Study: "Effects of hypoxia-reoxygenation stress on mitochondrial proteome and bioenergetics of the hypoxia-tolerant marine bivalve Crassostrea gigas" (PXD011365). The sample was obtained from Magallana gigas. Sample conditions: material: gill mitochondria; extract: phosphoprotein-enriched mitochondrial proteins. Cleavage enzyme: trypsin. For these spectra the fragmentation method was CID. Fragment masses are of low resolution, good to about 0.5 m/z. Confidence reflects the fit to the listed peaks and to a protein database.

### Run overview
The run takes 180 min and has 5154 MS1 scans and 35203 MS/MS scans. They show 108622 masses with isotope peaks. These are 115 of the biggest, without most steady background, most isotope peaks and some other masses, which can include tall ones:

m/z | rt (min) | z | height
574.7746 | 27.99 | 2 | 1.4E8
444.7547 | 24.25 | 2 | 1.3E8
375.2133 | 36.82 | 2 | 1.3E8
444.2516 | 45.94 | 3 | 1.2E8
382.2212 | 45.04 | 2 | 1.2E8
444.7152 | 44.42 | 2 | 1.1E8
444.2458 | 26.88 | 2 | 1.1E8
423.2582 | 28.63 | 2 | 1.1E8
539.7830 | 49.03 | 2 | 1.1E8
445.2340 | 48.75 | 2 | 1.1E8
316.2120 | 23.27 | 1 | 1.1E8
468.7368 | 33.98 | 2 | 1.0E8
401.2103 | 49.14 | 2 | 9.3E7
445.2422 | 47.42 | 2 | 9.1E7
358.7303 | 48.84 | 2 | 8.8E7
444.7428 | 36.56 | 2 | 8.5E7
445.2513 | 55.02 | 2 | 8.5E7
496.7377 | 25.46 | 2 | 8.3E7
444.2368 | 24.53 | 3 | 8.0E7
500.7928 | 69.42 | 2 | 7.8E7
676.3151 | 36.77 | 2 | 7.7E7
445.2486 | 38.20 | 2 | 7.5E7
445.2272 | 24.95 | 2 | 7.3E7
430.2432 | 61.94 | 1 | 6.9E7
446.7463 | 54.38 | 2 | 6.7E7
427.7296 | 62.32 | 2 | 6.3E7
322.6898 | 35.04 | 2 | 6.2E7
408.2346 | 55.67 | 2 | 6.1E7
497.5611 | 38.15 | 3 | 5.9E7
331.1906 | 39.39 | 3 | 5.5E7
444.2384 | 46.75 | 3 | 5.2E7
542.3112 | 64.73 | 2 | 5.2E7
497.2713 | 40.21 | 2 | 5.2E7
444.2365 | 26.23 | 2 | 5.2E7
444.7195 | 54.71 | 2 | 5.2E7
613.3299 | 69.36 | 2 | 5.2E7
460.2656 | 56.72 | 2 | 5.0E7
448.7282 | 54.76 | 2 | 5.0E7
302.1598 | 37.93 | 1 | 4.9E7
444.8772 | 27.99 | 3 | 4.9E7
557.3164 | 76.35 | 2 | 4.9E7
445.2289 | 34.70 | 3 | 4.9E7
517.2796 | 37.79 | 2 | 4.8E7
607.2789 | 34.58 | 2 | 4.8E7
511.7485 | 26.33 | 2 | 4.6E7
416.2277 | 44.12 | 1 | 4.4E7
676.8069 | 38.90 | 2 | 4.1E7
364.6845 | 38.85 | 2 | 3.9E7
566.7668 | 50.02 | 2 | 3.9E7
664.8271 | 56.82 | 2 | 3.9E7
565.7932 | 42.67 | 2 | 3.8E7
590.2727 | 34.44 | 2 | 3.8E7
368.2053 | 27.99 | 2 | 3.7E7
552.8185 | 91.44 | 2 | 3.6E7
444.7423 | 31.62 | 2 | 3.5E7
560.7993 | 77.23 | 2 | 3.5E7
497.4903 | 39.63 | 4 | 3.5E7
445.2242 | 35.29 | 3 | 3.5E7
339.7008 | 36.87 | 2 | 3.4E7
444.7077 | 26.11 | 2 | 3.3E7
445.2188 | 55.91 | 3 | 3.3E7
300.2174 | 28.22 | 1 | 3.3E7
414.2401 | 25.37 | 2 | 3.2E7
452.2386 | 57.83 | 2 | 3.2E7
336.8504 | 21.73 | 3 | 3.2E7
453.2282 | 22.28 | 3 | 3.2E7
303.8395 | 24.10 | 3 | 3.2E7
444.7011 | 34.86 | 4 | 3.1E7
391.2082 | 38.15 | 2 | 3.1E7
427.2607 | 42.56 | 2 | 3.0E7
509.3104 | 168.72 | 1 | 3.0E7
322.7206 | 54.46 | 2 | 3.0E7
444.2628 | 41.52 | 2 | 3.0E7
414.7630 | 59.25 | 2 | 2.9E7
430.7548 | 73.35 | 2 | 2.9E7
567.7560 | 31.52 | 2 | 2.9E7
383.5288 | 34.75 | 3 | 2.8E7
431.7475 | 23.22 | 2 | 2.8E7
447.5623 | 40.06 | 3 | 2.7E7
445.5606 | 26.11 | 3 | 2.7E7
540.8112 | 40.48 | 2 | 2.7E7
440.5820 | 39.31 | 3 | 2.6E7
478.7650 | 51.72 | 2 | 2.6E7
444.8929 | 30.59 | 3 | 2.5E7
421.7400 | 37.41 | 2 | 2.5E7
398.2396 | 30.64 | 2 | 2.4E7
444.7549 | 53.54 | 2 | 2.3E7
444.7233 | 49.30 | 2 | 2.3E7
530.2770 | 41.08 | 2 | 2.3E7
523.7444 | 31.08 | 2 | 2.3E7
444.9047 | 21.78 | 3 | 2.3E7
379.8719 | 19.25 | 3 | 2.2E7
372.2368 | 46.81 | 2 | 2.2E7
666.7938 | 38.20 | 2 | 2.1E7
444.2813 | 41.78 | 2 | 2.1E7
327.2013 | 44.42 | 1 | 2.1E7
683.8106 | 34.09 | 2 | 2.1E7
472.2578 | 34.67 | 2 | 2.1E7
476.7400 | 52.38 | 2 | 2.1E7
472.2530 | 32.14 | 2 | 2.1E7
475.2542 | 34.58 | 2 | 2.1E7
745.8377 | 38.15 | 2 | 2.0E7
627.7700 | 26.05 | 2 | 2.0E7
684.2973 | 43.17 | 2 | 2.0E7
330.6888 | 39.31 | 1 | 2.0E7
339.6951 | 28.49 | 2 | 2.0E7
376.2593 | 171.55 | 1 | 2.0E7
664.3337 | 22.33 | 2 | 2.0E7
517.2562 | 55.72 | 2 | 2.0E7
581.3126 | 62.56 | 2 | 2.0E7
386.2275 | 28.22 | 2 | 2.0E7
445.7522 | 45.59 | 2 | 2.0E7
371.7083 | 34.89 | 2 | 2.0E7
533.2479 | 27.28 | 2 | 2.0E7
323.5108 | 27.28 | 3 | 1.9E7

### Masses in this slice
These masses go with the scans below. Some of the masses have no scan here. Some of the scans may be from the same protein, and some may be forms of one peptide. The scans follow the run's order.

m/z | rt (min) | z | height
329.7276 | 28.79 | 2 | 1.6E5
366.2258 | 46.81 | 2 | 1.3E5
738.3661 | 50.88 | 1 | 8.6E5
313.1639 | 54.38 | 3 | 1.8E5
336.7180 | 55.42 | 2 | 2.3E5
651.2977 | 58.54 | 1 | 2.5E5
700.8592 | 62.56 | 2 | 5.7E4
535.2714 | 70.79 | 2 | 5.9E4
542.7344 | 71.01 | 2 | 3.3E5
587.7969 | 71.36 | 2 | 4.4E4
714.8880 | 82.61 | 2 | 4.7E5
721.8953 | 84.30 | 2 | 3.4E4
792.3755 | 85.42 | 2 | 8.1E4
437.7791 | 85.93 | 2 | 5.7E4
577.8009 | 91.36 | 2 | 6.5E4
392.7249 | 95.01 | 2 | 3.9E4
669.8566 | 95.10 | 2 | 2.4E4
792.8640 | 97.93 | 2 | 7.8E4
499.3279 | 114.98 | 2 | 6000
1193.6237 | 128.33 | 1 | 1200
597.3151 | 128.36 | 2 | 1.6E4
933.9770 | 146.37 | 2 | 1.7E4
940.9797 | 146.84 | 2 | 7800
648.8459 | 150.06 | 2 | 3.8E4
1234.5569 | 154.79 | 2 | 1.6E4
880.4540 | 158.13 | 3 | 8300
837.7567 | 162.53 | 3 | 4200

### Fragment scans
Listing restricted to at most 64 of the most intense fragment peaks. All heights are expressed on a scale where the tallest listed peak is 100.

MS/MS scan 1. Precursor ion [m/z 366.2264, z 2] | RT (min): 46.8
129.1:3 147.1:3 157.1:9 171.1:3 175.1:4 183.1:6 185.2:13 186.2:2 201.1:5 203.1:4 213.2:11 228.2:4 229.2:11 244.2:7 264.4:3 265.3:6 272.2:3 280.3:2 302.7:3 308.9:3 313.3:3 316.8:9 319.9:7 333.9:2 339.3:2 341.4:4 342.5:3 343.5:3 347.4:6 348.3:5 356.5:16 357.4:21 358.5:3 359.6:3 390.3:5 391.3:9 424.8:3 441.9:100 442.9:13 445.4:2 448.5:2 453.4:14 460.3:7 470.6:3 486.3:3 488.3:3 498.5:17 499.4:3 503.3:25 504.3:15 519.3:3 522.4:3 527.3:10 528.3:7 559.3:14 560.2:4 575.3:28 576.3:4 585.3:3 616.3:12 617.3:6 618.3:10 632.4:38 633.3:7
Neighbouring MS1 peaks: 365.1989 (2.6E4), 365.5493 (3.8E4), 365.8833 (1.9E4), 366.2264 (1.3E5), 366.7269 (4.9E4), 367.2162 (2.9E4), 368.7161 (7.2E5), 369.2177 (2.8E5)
Possible sequences:
1. VGAIFPK (high)
Fragment ions: 147.1 is y1+; 157.1 is b2+; 228.2 is b3+; 244.2 is y2+; 316.8 is y6++; 357.4 is parent-H2O++; 391.3 is y3+; 488.3 is b5+; 504.3 is y4+; 575.3 is y5+; 576.3 is y5+ 13C; 585.3 is b6+; 632.4 is y6+; 633.3 is y6+ 13C

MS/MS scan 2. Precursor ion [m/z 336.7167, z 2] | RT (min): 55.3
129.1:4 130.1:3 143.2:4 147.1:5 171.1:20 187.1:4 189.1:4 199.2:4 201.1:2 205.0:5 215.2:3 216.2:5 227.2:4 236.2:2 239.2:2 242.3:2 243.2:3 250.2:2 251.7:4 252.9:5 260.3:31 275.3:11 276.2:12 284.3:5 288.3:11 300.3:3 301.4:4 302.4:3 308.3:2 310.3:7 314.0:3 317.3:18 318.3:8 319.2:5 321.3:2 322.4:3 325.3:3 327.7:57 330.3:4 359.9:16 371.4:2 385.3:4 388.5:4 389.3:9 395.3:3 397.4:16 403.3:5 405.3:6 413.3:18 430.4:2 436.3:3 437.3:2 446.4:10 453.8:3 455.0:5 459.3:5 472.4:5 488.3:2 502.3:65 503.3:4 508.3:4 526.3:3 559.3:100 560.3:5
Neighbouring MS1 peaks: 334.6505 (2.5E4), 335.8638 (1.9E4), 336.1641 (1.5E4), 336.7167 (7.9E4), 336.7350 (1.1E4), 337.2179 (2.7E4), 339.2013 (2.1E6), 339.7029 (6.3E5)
Possible sequences: not identified

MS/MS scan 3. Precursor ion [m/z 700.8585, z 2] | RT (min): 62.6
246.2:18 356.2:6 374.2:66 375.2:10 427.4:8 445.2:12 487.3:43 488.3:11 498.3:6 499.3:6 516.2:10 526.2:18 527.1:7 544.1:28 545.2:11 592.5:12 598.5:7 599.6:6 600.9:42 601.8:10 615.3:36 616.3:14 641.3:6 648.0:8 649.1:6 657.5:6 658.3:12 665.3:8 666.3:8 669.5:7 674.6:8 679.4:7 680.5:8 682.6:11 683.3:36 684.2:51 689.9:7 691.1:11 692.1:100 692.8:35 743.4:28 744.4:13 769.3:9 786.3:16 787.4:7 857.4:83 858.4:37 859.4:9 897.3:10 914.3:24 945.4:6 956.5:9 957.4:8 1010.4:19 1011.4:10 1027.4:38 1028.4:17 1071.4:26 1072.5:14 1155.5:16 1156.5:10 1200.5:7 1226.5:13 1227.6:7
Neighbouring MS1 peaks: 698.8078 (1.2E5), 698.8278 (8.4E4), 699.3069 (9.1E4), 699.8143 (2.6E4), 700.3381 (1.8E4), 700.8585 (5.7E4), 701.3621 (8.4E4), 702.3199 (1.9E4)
Possible sequences:
1. SLEDVNQQIQAR (high)
Fragment ions: 246.2 is y2+; 356.2 is y3-H2O+; 374.2 is y3+; 375.2 is y3+ 13C; 445.2 is b4+; 487.3 is y4+; 488.3 is y4+ 13C; 516.2 is a5+; 526.2 is b5-H2O+; 527.1 is b5-H2O+ 13C; 544.1 is b5+; 545.2 is b5+ 13C; 600.9 is y10++; 615.3 is y5+; 616.3 is y5+ 13C; 641.3 is b6-NH3+; 657.5 is y11++; 658.3 is b6+; 692.1 is parent-H2O++; 743.4 is y6+; 744.4 is y6+ 13C; 769.3 is b7-NH3+; 786.3 is b7+; 787.4 is b7+ 13C; 857.4 is y7+; 858.4 is y7+ 13C; 897.3 is b8-NH3+; 914.3 is b8+; 956.5 is y8+; 1010.4 is b9-NH3+; 1011.4 is b9-NH3+ 13C; 1027.4 is b9+; 1028.4 is b9+ 13C; 1071.4 is y9+; 1072.5 is y9+ 13C; 1155.5 is b10+; 1156.5 is b10+ 13C; 1200.5 is y10+; 1226.5 is b11+; 1227.6 is b11+ 13C

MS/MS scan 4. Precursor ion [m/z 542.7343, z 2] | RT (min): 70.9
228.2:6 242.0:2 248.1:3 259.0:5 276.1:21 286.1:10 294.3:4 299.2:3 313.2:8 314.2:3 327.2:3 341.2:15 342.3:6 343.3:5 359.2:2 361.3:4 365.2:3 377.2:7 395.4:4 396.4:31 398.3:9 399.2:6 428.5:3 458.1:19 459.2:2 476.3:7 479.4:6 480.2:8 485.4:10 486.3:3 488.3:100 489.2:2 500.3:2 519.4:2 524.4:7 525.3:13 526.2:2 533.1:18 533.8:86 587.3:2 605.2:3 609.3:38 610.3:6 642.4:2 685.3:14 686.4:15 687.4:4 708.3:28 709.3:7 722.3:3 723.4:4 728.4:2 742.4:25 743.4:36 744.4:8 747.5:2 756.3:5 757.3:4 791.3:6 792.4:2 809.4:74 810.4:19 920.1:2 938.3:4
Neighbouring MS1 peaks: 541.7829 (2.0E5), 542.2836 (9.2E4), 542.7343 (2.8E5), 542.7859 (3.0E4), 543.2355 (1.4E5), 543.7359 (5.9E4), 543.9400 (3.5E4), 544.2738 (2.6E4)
Possible sequences:
1. DC[Carbamidomethyl]TVEDAFK (high)
Fragment ions: 248.1 is a2+; 276.1 is b2+; 294.3 is y2+; 359.2 is b3-H2O+; 365.2 is y3+; 377.2 is b3+; 396.4 is y7-H2O++; 458.1 is b4-H2O+; 459.2 is b4-H2O+ 13C; 476.3 is b4+; 480.2 is y4+; 485.4 is y8++; 533.8 is parent-H2O++; 587.3 is b5-H2O+; 605.2 is b5+; 609.3 is y5+; 610.3 is y5+ 13C; 708.3 is y6+; 709.3 is y6+ 13C; 791.3 is b7+; 809.4 is y7+; 810.4 is y7+ 13C; 938.3 is b8+

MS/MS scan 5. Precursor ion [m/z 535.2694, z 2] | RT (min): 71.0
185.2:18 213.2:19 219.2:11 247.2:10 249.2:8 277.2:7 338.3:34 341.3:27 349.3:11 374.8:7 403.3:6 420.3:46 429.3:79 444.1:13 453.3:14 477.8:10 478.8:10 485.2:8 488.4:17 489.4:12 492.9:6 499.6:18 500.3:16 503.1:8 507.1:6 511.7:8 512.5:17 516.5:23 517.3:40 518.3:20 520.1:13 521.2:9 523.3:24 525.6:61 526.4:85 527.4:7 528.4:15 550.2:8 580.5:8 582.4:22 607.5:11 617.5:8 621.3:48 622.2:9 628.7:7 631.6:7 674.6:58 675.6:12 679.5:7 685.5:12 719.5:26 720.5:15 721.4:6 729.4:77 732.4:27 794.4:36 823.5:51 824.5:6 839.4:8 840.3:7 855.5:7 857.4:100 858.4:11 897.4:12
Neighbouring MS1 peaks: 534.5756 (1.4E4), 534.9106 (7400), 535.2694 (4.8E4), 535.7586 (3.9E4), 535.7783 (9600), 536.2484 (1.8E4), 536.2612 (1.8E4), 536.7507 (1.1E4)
Possible sequences:
1. LVQFEDYR (high)
Fragment ions: 185.2 is a2+; 213.2 is b2+; 338.3 is y2+; 341.3 is b3+; 429.3 is y6++; 453.3 is y3+; 478.8 is y7++; 488.4 is b4+; 526.4 is parent-H2O++; 582.4 is y4+; 617.5 is b5+; 729.4 is y5+; 732.4 is b6+; 839.4 is y6-H2O+; 857.4 is y6+; 858.4 is y6+ 13C

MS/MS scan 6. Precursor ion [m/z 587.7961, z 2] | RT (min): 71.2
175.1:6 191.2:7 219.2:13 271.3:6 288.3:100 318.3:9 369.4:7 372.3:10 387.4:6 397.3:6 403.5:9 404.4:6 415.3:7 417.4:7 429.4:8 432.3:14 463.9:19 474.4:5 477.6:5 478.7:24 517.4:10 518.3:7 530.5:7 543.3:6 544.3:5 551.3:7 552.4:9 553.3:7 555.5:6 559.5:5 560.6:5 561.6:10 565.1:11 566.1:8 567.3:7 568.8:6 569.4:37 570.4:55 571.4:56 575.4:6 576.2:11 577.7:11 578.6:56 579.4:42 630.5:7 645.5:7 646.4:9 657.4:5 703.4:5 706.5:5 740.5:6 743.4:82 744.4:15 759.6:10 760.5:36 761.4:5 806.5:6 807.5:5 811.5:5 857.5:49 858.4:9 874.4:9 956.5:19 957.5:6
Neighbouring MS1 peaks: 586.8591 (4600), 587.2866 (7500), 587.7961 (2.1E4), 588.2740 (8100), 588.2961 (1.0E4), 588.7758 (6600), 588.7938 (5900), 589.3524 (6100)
Possible sequences:
1. AFVNPQDLDR (high)
Fragment ions: 175.1 is y1+; 191.2 is a2+; 219.2 is b2+; 318.3 is b3+; 372.3 is y6++; 403.5 is y3+; 415.3 is b4-NH3+; 429.4 is y7++; 432.3 is b4+; 478.7 is y8++; 518.3 is y4+; 552.4 is y9++; 578.6 is parent-H2O++; 646.4 is y5+; 657.4 is b6+; 743.4 is y6+; 744.4 is y6+ 13C; 857.5 is y7+; 858.4 is y7+ 13C; 956.5 is y8+; 957.5 is y8+ 13C

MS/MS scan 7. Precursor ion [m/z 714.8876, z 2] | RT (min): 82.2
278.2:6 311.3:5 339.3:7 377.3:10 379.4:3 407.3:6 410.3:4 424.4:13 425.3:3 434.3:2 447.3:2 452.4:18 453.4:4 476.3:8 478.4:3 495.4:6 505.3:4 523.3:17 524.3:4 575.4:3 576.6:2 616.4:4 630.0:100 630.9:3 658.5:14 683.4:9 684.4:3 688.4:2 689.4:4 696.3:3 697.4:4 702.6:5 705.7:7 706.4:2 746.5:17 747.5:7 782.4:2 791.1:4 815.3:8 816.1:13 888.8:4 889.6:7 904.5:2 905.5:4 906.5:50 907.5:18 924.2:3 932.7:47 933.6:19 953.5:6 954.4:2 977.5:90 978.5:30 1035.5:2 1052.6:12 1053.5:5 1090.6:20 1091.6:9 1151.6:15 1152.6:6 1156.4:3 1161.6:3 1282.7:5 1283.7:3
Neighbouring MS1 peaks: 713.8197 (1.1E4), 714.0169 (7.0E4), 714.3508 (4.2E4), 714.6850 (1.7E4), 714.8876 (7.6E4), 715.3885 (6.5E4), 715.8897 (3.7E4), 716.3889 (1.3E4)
Possible sequences:
1. LGPALAC[Carbamidomethyl]GNVVVMK (high)
Fragment ions: 278.2 is y2+; 311.3 is a4+; 339.3 is b4+; 377.3 is y3+; 424.4 is a5+; 434.3 is b5-H2O+; 452.4 is b5+; 453.4 is b5+ 13C; 476.3 is y4+; 495.4 is a6+; 505.3 is b6-H2O+; 523.3 is b6+; 524.3 is b6+ 13C; 575.4 is y5+; 630.0 is y12++; 658.5 is y13++; 683.4 is b7+; 684.4 is b7+ 13C; 689.4 is y6+; 746.5 is y7+; 747.5 is y7+ 13C; 906.5 is y8+; 907.5 is y8+ 13C; 953.5 is b10+; 954.4 is b10+ 13C; 977.5 is y9+; 978.5 is y9+ 13C; 1035.5 is b11-NH3+; 1052.6 is b11+; 1053.5 is b11+ 13C; 1090.6 is y10+; 1091.6 is y10+ 13C; 1151.6 is b12+; 1152.6 is b12+ 13C; 1161.6 is y11+; 1282.7 is b13+; 1283.7 is b13+ 13C

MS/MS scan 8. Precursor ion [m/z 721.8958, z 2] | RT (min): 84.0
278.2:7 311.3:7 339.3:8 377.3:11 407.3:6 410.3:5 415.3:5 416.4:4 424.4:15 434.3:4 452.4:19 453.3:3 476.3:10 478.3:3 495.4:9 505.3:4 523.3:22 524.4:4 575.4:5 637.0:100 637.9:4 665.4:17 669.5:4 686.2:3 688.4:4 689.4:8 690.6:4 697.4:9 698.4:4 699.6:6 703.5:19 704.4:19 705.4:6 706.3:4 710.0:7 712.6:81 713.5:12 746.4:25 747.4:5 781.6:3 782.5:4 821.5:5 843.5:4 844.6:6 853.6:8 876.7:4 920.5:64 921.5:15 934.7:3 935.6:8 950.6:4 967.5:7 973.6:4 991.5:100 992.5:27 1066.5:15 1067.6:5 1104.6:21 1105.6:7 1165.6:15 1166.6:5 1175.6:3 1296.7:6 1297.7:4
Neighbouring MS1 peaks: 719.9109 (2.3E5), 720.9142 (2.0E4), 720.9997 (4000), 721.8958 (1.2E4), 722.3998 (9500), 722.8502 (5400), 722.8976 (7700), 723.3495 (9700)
Against scan 7, the neutral mass is about 14.02 Da heavier. Shared peaks include scan 7's b5+, b6+, y2+, y3+, y4+, y5+, y6+ and y7+. Moved by the same mass: that scan's b7+ to 697.4, b10+ to 967.5, b11+ to 1066.5, b12+ to 1165.6, b13+ to 1296.7.
Possible sequences:
1. LGPALAC[Propionamide]GNVVVMK (fairly high)
Fragment ions: 278.2 is y2+; 311.3 is a4+; 339.3 is b4+; 377.3 is y3+; 424.4 is a5+; 434.3 is b5-H2O+; 452.4 is b5+; 453.3 is b5+ 13C; 476.3 is y4+; 495.4 is a6+; 505.3 is b6-H2O+; 523.3 is b6+; 524.4 is b6+ 13C; 575.4 is y5+; 637.0 is y12++; 665.4 is y13++; 669.5 is a7+; 689.4 is y6+; 690.6 is y6+ 13C; 697.4 is b7+; 698.4 is b7+ 13C; 712.6 is parent-H2O++; 746.4 is y7+; 747.4 is y7+ 13C; 920.5 is y8+; 921.5 is y8+ 13C; 950.6 is b10-NH3+; 967.5 is b10+; 991.5 is y9+; 992.5 is y9+ 13C; 1066.5 is b11+; 1067.6 is b11+ 13C; 1104.6 is y10+; 1105.6 is y10+ 13C; 1165.6 is b12+; 1166.6 is b12+ 13C; 1175.6 is y11+; 1296.7 is b13+; 1297.7 is b13+ 13C

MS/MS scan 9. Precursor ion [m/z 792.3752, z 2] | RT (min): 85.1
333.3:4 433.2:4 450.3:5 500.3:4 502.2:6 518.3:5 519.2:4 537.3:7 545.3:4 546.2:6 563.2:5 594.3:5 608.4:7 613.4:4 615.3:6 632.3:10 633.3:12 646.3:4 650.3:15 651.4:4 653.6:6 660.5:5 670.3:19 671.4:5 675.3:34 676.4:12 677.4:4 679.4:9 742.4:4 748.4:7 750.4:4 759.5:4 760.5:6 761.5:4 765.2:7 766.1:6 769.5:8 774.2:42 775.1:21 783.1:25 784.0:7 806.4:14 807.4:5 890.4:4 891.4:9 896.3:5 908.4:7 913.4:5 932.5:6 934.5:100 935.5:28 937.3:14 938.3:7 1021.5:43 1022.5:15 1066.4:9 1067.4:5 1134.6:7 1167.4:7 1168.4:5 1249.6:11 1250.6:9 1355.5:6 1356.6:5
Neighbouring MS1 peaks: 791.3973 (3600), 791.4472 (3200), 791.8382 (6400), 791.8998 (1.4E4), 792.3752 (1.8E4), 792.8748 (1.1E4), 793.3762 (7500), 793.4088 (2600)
Possible sequences:
1. NGYDLSPSAAANFTR (high)
Fragment ions: 433.2 is b4-NH3+; 450.3 is b4+; 537.3 is y4+; 545.3 is b5-H2O+; 546.2 is b5-NH3+; 563.2 is b5+; 608.4 is y5+; 632.3 is b6-H2O+; 633.3 is b6-NH3+; 650.3 is b6+; 651.4 is b6+ 13C; 679.4 is y6+; 750.4 is y7+; 783.1 is parent-H2O++; 806.4 is a8+; 934.5 is y9+; 935.5 is y9+ 13C; 1021.5 is y10+; 1022.5 is y10+ 13C; 1134.6 is y11+; 1249.6 is y12+; 1250.6 is y12+ 13C

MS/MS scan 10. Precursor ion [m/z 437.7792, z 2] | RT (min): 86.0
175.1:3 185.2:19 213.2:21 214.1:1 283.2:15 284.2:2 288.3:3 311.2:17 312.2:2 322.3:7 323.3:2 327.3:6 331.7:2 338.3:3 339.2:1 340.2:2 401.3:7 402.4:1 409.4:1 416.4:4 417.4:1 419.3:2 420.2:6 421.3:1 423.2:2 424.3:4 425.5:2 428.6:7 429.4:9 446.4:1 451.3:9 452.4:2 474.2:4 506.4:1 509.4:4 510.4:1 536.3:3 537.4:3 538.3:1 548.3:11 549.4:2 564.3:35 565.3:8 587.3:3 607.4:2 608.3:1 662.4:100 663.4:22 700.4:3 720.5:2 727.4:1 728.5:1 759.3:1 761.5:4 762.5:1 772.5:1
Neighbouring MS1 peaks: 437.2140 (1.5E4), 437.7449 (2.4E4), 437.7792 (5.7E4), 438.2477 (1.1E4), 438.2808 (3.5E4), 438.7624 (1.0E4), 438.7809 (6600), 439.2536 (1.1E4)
Possible sequences:
1. IVNFILR (high)
Fragment ions: 175.1 is y1+; 185.2 is a2+; 213.2 is b2+; 288.3 is y2+; 327.3 is b3+; 331.7 is y5++; 401.3 is y3+; 402.4 is y3+ 13C; 474.2 is b4+; 548.3 is y4+; 549.4 is y4+ 13C; 587.3 is b5+; 662.4 is y5+; 663.4 is y5+ 13C; 700.4 is b6+; 761.5 is y6+; 762.5 is y6+ 13C

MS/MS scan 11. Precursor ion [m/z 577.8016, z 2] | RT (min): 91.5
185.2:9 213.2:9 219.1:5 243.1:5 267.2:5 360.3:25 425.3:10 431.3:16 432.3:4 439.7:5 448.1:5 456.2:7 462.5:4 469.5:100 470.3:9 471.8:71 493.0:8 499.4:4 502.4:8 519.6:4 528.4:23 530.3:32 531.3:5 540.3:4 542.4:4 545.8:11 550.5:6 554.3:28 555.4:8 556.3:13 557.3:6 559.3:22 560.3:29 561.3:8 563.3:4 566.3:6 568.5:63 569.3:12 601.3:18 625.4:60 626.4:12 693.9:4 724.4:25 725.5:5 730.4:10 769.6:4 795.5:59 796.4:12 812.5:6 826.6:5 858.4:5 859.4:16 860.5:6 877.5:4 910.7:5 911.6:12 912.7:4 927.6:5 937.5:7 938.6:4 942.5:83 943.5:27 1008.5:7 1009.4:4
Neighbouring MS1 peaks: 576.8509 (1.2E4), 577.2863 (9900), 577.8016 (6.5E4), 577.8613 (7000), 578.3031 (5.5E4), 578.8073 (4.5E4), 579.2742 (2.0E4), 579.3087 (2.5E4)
Possible sequences:
1. VIM[Oxidation]AVAEFMK (high)
Fragment ions: 185.2 is a2+; 213.2 is b2+; 360.3 is b3+; 425.3 is y3+; 431.3 is b4+; 432.3 is b4+ 13C; 471.8 is y8++; 502.4 is a5+; 528.4 is y9++; 530.3 is b5+; 531.3 is b5+ 13C; 554.3 is y4+; 555.4 is y4+ 13C; 568.5 is parent-H2O++; 601.3 is b6+; 625.4 is y5+; 626.4 is y5+ 13C; 724.4 is y6+; 725.5 is y6+ 13C; 730.4 is b7+; 795.5 is y7+; 796.4 is y7+ 13C; 859.4 is b8-H2O+; 860.5 is b8-H2O+ 13C; 877.5 is b8+; 942.5 is y8+; 943.5 is y8+ 13C; 1008.5 is b9+; 1009.4 is b9+ 13C

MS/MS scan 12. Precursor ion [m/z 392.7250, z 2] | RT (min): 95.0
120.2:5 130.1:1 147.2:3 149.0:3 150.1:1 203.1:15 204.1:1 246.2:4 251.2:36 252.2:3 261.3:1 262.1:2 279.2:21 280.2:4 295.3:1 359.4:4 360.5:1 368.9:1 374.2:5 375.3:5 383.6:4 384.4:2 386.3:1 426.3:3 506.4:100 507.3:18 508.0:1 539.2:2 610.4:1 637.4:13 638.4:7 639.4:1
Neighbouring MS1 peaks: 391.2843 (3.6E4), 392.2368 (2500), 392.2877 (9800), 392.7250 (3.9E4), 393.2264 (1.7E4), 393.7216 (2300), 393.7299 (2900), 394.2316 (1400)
Possible sequences:
1. RPGDIAR (very low)
Fragment ions: 246.2 is y2+; 359.4 is y3+; 360.5 is y3+ 13C; 426.3 is b4+; 539.2 is b5+

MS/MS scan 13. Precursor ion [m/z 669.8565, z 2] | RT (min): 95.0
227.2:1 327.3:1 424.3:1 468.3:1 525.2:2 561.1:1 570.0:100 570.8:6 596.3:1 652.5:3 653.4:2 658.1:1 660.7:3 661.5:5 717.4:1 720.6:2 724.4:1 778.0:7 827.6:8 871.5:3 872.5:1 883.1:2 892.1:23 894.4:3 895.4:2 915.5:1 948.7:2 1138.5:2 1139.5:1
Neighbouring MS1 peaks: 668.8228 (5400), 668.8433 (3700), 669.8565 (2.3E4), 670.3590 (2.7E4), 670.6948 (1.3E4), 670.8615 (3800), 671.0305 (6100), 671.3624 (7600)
Possible sequences:
1. SLPGLFQATNYK (high)
Fragment ions: 468.3 is b5+; 525.2 is y4+; 570.0 is y10++; 596.3 is y5+; 660.7 is parent-H2O++; 871.5 is y7+; 872.5 is y7+ 13C; 915.5 is b9+; 1138.5 is y10+; 1139.5 is y10+ 13C

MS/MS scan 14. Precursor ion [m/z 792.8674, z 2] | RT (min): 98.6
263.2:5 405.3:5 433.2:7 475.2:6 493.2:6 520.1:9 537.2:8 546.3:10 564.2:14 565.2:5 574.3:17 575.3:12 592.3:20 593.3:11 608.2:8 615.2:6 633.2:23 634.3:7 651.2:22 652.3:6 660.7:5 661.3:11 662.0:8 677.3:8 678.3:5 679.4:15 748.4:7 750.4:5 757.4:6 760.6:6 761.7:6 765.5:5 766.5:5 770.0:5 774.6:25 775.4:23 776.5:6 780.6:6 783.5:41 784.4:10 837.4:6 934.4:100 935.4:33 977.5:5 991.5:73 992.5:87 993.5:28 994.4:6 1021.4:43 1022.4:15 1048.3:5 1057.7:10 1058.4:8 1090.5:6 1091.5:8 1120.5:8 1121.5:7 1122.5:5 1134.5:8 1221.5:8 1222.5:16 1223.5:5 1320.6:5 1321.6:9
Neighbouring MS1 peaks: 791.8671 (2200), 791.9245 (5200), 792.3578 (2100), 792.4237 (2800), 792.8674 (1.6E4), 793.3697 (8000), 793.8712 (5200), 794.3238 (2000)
Against scan 9, the neutral mass is about 0.98 Da heavier. Shared peaks include scan 9's y4+, y5+, y6+, y7+, y9+ and y10+.
Possible sequences:
1. N[Deamidated]GYDLSPSAAANFTR (fairly high)
Fragment ions: 433.2 is b4-H2O+; 537.2 is y4+; 546.3 is b5-H2O+; 564.2 is b5+; 565.2 is b5+ 13C; 608.2 is y5+; 633.2 is b6-H2O+; 651.2 is b6+; 652.3 is b6+ 13C; 661.3 is y6-H2O+; 679.4 is y6+; 748.4 is b7+; 750.4 is y7+; 783.5 is parent-H2O++; 837.4 is y8+; 934.4 is y9+; 935.4 is y9+ 13C; 977.5 is b10+; 1021.4 is y10+; 1022.4 is y10+ 13C; 1048.3 is b11+

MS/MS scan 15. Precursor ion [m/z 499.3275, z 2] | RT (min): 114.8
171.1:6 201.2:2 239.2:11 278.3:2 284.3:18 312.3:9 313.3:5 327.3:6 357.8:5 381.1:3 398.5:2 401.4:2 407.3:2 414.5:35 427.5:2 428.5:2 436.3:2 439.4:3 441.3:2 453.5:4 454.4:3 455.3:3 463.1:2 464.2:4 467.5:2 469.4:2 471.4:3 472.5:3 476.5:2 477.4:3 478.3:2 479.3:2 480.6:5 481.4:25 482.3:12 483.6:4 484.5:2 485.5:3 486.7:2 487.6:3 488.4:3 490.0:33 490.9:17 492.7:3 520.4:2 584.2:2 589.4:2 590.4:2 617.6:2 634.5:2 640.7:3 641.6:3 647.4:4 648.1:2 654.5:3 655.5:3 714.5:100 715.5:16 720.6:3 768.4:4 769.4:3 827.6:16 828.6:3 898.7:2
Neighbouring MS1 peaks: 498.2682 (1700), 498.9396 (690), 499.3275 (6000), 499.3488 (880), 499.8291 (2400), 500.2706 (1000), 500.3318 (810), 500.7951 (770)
Possible sequences:
1. VAIPILLMK (high)
Fragment ions: 171.1 is b2+; 278.3 is y2+; 284.3 is b3+; 414.5 is y7++; 490.0 is parent-H2O++; 589.4 is b6-H2O+; 617.6 is y5+; 714.5 is y6+; 715.5 is y6+ 13C; 720.6 is b7+; 827.6 is y7+; 828.6 is y7+ 13C; 898.7 is y8+

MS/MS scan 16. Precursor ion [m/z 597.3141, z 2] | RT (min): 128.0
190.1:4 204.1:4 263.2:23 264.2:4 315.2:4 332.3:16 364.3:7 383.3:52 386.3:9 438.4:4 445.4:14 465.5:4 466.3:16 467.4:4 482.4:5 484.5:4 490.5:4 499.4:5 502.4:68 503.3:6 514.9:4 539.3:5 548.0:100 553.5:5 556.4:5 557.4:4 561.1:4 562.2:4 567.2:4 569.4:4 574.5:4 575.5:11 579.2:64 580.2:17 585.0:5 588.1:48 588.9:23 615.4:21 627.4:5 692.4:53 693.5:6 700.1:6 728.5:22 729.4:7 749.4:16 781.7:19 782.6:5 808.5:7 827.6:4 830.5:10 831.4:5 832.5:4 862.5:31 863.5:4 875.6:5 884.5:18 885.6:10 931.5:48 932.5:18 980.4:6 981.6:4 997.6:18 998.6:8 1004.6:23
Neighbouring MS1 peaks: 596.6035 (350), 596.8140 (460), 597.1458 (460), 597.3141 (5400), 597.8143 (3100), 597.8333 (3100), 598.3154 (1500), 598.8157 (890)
Possible sequences:
1. [Acetyl]-M[Oxidation]EFLIGIQGK (high)
Fragment ions: 190.1 is b1+; 204.1 is y2+; 315.2 is y3-NH3+; 332.3 is y3+; 445.4 is y4+; 466.3 is b3+; 467.4 is b3+ 13C; 502.4 is y5+; 503.3 is y5+ 13C; 579.2 is b4+; 580.2 is b4+ 13C; 588.1 is parent-H2O++; 615.4 is y6+; 692.4 is b5+; 693.5 is b5+ 13C; 728.5 is y7+; 729.4 is y7+ 13C; 749.4 is b6+; 862.5 is b7+; 863.5 is b7+ 13C; 875.6 is y8+; 1004.6 is y9+

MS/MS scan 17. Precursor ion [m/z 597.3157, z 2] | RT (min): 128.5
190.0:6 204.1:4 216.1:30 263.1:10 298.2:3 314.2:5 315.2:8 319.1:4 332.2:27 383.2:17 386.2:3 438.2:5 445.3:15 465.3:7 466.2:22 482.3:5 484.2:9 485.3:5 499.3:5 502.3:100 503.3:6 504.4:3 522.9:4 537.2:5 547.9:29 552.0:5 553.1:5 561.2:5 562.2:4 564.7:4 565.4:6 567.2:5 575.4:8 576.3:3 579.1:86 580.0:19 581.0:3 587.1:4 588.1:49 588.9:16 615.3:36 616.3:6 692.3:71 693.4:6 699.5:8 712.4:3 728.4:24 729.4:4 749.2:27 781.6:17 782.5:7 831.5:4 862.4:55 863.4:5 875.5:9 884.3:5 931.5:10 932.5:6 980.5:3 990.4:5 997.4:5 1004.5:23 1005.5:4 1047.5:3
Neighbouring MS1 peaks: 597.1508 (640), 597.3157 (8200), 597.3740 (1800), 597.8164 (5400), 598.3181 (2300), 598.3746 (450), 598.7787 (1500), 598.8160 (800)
The same precursor as scan 16. The peaks in common include scan 16's y2+, y3+, y4+, y5+, y6+, y7+, y8+ and y9+.
Possible sequences:
1. [Acetyl]-M[Oxidation]EFLIGIQGK (high)
Fragment ions: 190.0 is b1+; 204.1 is y2+; 314.2 is y3-H2O+; 315.2 is y3-NH3+; 319.1 is b2+; 332.2 is y3+; 445.3 is y4+; 466.2 is b3+; 484.2 is y5-H2O+; 502.3 is y5+; 503.3 is y5+ 13C; 561.2 is b4-H2O+; 579.1 is b4+; 580.0 is b4+ 13C; 588.1 is parent-H2O++; 615.3 is y6+; 616.3 is y6+ 13C; 692.3 is b5+; 693.4 is b5+ 13C; 728.4 is y7+; 729.4 is y7+ 13C; 749.2 is b6+; 862.4 is b7+; 863.4 is b7+ 13C; 875.5 is y8+; 990.4 is b8+; 1004.5 is y9+; 1005.5 is y9+ 13C; 1047.5 is b9+

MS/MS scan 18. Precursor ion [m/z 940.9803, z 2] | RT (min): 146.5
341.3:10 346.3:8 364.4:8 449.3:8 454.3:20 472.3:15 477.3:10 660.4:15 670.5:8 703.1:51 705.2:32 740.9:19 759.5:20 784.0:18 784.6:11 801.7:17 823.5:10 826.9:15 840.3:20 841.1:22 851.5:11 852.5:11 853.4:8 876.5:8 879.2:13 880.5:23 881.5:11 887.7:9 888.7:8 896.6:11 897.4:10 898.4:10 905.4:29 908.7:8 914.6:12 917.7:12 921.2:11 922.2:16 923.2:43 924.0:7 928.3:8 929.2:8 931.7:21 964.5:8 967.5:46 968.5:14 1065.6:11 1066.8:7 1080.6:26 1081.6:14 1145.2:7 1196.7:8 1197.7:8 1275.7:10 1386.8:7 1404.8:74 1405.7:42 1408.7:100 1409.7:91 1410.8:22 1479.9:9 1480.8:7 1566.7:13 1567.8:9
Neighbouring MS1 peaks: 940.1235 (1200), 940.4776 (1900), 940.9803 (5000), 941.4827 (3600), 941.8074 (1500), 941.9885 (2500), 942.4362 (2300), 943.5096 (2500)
Possible sequences:
1. LSYLPNLLSGYGC[Propionamide]NPAK (medium)
Fragment ions: 346.3 is b3-H2O+; 364.4 is b3+; 449.3 is a4+; 477.3 is b4+; 660.4 is y6+; 670.5 is b6-H2O+; 703.1 is y13++; 759.5 is y14++; 784.6 is b7-NH3+; 801.7 is b7+; 823.5 is y7+; 841.1 is y15++; 880.5 is y8+; 881.5 is y8+ 13C; 896.6 is b8-H2O+; 914.6 is b8+; 967.5 is y9+; 968.5 is y9+ 13C; 1080.6 is y10+; 1081.6 is y10+ 13C; 1386.8 is y13-H2O+; 1404.8 is y13+; 1405.7 is y13+ 13C; 1566.7 is b14+; 1567.8 is b14+ 13C

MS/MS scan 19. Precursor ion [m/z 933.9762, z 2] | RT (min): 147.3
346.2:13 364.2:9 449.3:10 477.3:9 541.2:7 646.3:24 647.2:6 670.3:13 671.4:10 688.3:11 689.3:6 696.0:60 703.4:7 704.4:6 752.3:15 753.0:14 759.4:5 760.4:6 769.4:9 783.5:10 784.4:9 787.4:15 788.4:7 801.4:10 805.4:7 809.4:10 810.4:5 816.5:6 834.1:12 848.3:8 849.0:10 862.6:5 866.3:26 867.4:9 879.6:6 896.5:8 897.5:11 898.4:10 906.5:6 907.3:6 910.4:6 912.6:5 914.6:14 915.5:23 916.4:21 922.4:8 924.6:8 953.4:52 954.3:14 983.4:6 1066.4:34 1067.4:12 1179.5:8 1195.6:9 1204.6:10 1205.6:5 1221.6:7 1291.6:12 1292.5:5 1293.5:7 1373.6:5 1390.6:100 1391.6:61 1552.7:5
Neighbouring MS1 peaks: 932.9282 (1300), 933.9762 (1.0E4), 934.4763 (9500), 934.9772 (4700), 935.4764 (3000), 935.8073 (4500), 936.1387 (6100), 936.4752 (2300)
Possible sequences:
1. LSYLPNLLSGYGC[Carbamidomethyl]NPAK (high)
Fragment ions: 346.2 is b3-H2O+; 364.2 is b3+; 449.3 is a4+; 477.3 is b4+; 646.3 is y6+; 670.3 is b6-H2O+; 688.3 is b6+; 689.3 is b6+ 13C; 696.0 is y13++; 752.3 is y14++; 783.5 is b7-H2O+; 801.4 is b7+; 809.4 is y7+; 810.4 is y7+ 13C; 834.1 is y15++; 848.3 is y8-H2O+; 866.3 is y8+; 867.4 is y8+ 13C; 896.5 is b8-H2O+; 897.5 is b8-NH3+; 914.6 is b8+; 953.4 is y9+; 954.3 is y9+ 13C; 983.4 is b9-H2O+; 1066.4 is y10+; 1067.4 is y10+ 13C; 1179.5 is y11+; 1204.6 is b11-NH3+; 1205.6 is b11-NH3+ 13C; 1221.6 is b11+; 1293.5 is y12+; 1373.6 is y13-NH3+; 1390.6 is y13+; 1391.6 is y13+ 13C; 1552.7 is b14+

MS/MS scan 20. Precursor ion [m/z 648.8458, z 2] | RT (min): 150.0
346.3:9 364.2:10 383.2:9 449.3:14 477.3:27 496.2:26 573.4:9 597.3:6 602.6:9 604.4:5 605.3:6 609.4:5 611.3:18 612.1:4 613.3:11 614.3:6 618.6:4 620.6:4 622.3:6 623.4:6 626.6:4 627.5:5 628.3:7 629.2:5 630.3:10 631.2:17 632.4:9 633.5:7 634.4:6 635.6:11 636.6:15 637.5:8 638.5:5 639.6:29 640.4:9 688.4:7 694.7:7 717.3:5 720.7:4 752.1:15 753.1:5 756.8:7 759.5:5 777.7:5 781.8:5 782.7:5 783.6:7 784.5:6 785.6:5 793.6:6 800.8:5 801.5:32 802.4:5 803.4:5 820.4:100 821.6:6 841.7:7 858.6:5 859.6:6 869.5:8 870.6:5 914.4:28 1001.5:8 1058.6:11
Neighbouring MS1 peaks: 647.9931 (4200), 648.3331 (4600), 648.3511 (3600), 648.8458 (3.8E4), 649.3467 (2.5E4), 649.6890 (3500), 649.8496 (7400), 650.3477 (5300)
Compared with scan 19, the neutral mass is about 570.26 Da lighter. Shared peaks include that scan's b3+, b4+, b6+, b7+ and b8+. Moved by the same mass: scan 19's y9+ to 383.2 (y4+ here), y10+ to 496.2 (y5+ here), y11+ to 609.4 (y6+ here), y13+ to 820.4 (y8+ here).
Possible sequences:
1. LSYLPNLLSGYG (high)
Fragment ions: 346.3 is b3-H2O+; 364.2 is b3+; 383.2 is y4+; 449.3 is a4+; 477.3 is b4+; 496.2 is y5+; 609.4 is y6+; 688.4 is b6+; 801.5 is b7+; 820.4 is y8+; 914.4 is b8+; 1001.5 is b9+; 1058.6 is b10+

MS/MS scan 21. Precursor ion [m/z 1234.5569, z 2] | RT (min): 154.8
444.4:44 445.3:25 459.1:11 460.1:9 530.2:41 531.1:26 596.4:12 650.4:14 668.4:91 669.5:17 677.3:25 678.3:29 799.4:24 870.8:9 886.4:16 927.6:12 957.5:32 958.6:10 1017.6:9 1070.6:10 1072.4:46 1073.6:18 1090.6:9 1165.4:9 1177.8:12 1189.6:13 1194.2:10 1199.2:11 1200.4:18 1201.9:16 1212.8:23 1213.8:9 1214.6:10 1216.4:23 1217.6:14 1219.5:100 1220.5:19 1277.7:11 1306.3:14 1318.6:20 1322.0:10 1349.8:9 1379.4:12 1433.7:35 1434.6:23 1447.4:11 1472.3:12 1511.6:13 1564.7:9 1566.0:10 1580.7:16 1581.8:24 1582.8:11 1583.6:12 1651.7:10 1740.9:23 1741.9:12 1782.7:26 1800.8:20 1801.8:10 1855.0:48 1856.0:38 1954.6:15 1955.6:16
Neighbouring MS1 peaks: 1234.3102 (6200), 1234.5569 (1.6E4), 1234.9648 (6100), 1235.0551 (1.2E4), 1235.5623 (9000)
Possible sequences:
1. AGTVWVNC[Carbamidomethyl]FDVFDASMPFGGYK (high)
Fragment ions: 596.4 is b6-H2O+; 650.4 is y6-H2O+; 668.4 is y6+; 669.5 is y6+ 13C; 799.4 is y7+; 870.8 is y15++; 886.4 is y8+; 957.5 is y9+; 958.6 is y9+ 13C; 1017.6 is b9-H2O+; 1070.6 is y18++; 1072.4 is y10+; 1073.6 is y10+ 13C; 1199.2 is y21++; 1219.5 is y11+; 1220.5 is y11+ 13C; 1318.6 is y12+; 1433.7 is y13+; 1434.6 is y13+ 13C; 1511.6 is b13+; 1564.7 is b14-H2O+; 1580.7 is y14+; 1651.7 is b15-H2O+; 1740.9 is y15+; 1741.9 is y15+ 13C; 1782.7 is b16-H2O+; 1800.8 is b16+; 1801.8 is b16+ 13C; 1855.0 is y16+; 1856.0 is y16+ 13C

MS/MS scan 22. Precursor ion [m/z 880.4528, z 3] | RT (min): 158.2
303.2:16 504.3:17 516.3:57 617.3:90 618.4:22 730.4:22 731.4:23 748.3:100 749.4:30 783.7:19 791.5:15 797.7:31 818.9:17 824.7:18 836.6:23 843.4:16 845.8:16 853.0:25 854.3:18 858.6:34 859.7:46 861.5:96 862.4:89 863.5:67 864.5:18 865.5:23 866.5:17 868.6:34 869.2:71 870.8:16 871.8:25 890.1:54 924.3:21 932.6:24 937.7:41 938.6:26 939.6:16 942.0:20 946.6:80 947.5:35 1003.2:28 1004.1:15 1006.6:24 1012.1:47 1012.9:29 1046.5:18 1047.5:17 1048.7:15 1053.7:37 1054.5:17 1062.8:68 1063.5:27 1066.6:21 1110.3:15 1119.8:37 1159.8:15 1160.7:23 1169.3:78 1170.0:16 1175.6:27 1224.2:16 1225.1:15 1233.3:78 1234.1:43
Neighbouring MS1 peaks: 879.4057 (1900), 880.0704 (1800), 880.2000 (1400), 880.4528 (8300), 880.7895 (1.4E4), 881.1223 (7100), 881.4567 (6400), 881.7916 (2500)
Possible sequences:
1. KDIDGLFNYALTLENAIMTNVQR (high)
Fragment ions: 303.2 is y2+; 516.3 is y4+; 617.3 is y5+; 618.4 is y5+ 13C; 730.4 is y6-H2O+; 731.4 is y6-NH3+; 748.3 is y6+; 749.4 is y6+ 13C; 797.7 is b14++; 843.4 is y7-H2O+; 854.3 is b15++; 861.5 is y7+; 869.2 is y15++; 890.1 is b16++; 932.6 is y8+; 937.7 is b17-H2O++; 946.6 is b17++; 1003.2 is b18-H2O++; 1012.1 is b18++; 1046.5 is y9+; 1053.7 is b19-H2O++; 1062.8 is b19++; 1066.6 is b9+; 1119.8 is b20++; 1169.3 is b21++; 1175.6 is y10+; 1224.2 is b22-H2O++; 1233.3 is b22++

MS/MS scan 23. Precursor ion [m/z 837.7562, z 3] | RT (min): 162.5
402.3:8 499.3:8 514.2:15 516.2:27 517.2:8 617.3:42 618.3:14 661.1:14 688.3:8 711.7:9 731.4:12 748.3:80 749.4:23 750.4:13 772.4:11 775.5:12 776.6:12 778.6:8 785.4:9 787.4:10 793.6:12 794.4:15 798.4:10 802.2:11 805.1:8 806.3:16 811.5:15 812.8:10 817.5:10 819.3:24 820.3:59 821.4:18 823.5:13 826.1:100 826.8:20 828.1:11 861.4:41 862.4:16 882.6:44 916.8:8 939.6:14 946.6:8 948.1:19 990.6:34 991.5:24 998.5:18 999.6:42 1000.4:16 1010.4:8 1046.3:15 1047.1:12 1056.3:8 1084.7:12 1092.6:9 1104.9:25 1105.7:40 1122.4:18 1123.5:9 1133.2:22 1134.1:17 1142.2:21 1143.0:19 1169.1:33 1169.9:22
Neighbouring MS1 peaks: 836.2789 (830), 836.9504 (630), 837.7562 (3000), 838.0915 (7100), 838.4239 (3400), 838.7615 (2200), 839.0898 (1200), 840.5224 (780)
Against scan 22, this peptide measures about 128.09 Da lighter. The peaks in common include scan 22's y4+, y5+, y6+ and y7+. Shifted by that mass, divided by the ion's charge: that scan's b16++ to 826.1 (b15++ here), b17++ to 882.6 (b16++ here), b18++ to 948.1 (b17++ here), b19++ to 998.5 (b18++ here), b22++ to 1169.1 (b21++ here).
Possible sequences:
1. DIDGLFNYALTLENAIMTNVQR (high)
Fragment ions: 402.3 is y3+; 514.2 is b5+; 516.2 is y4+; 517.2 is y4+ 13C; 617.3 is y5+; 618.3 is y5+ 13C; 748.3 is y6+; 749.4 is y6+ 13C; 778.6 is y14-H2O++; 787.4 is y14++; 826.1 is b15++; 861.4 is y7+; 862.4 is y7+ 13C; 882.6 is b16++; 948.1 is b17++; 990.6 is y17-H2O++; 998.5 is b18++; 999.6 is y17++; 1056.3 is y18++; 1084.7 is y19++; 1122.4 is b10+; 1123.5 is b10+ 13C; 1142.2 is y20++; 1169.1 is b21++

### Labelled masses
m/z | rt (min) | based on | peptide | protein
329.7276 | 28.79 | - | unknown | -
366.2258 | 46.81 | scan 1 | VGAIFPK | GPI transamidase component PIG-S (A0A8W8IQ94)
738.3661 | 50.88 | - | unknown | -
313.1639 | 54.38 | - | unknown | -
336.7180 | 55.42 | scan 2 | unknown | -
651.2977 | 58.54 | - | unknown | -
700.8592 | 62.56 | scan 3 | SLEDVNQQIQAR | Mitochondria-eating protein (K1R4F5)
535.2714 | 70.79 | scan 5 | LVQFEDYR | Transmembrane channel-like protein 7 (K1Q7L4)
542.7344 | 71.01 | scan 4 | DC[Carbamidomethyl]TVEDAFK | EF-hand domain-containing protein (A0A8W8MDN1)
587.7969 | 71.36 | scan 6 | AFVNPQDLDR | a variant or close relative of EF-hand domain-containing protein (A0A8W8MDN1)
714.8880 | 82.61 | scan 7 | LGPALAC[Carbamidomethyl]GNVVVMK | aldehyde dehydrogenase (NAD(+)) (K1QNT7)
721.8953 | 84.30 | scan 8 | LGPALAC[Propionamide]GNVVVMK | aldehyde dehydrogenase (NAD(+)) (K1QNT7)
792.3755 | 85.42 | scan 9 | NGYDLSPSAAANFTR | Proteasome subunit beta (K1PDC6)
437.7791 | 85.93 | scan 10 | IVNFILR | Anoctamin (A0A8W8JE65)
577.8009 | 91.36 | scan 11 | VIM[Oxidation]AVAEFMK | EF-hand domain-containing protein (A0A8W8MDN1)
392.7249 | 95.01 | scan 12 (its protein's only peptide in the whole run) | RPGDIAR (only a guess) | Deleted in malignant brain tumors 1 protein (K1QA70), if the peptide is right (rests on one peptide)
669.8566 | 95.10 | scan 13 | SLPGLFQATNYK | EF-hand domain-containing protein (A0A8W8MDN1)
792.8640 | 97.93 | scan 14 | N[Deamidated]GYDLSPSAAANFTR | Proteasome subunit beta (K1PDC6)
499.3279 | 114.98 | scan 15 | VAIPILLMK | C2 domain-containing protein (A0A8W8I783)
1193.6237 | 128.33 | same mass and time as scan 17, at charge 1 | [Acetyl]-M[Oxidation]EFLIGIQGK | Proteasome subunit beta (K1PDC6)
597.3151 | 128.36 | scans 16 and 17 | [Acetyl]-M[Oxidation]EFLIGIQGK | Proteasome subunit beta (K1PDC6)
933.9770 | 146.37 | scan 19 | LSYLPNLLSGYGC[Carbamidomethyl]NPAK | EF-hand domain-containing protein (A0A8W8MDN1)
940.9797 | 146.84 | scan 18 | LSYLPNLLSGYGC[Propionamide]NPAK (uncertain) | EF-hand domain-containing protein (A0A8W8MDN1), if the peptide is right
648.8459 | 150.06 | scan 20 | LSYLPNLLSGYG | EF-hand domain-containing protein (A0A8W8MDN1)
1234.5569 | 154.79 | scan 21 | AGTVWVNC[Carbamidomethyl]FDVFDASMPFGGYK | aldehyde dehydrogenase (NAD(+)) (K1QNT7)
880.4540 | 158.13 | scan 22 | KDIDGLFNYALTLENAIMTNVQR | EF-hand domain-containing protein (A0A8W8MDN1)
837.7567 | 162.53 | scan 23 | DIDGLFNYALTLENAIMTNVQR | EF-hand domain-containing protein (A0A8W8MDN1)

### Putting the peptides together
- Scans 4, 6, 11, 13, 19, 20, 22 and 23: 8 peptides of EF-hand domain-containing protein (A0A8W8MDN1, Magallana gigas) or of its close relatives. Scan 18 may belong here too.
- Scans 7, 8 and 21: 2 peptides of aldehyde dehydrogenase (NAD(+)) (CGI_10012671, K1QNT7, Magallana gigas). These scans cover residues 198-211 and 467-488 of its 519 residues.
- Scans 9, 14, 16 and 17: 2 peptides of Proteasome subunit beta (CGI_10003170, K1PDC6, Magallana gigas). These scans cover residues 1-10 and 71-85 of its 208 residues.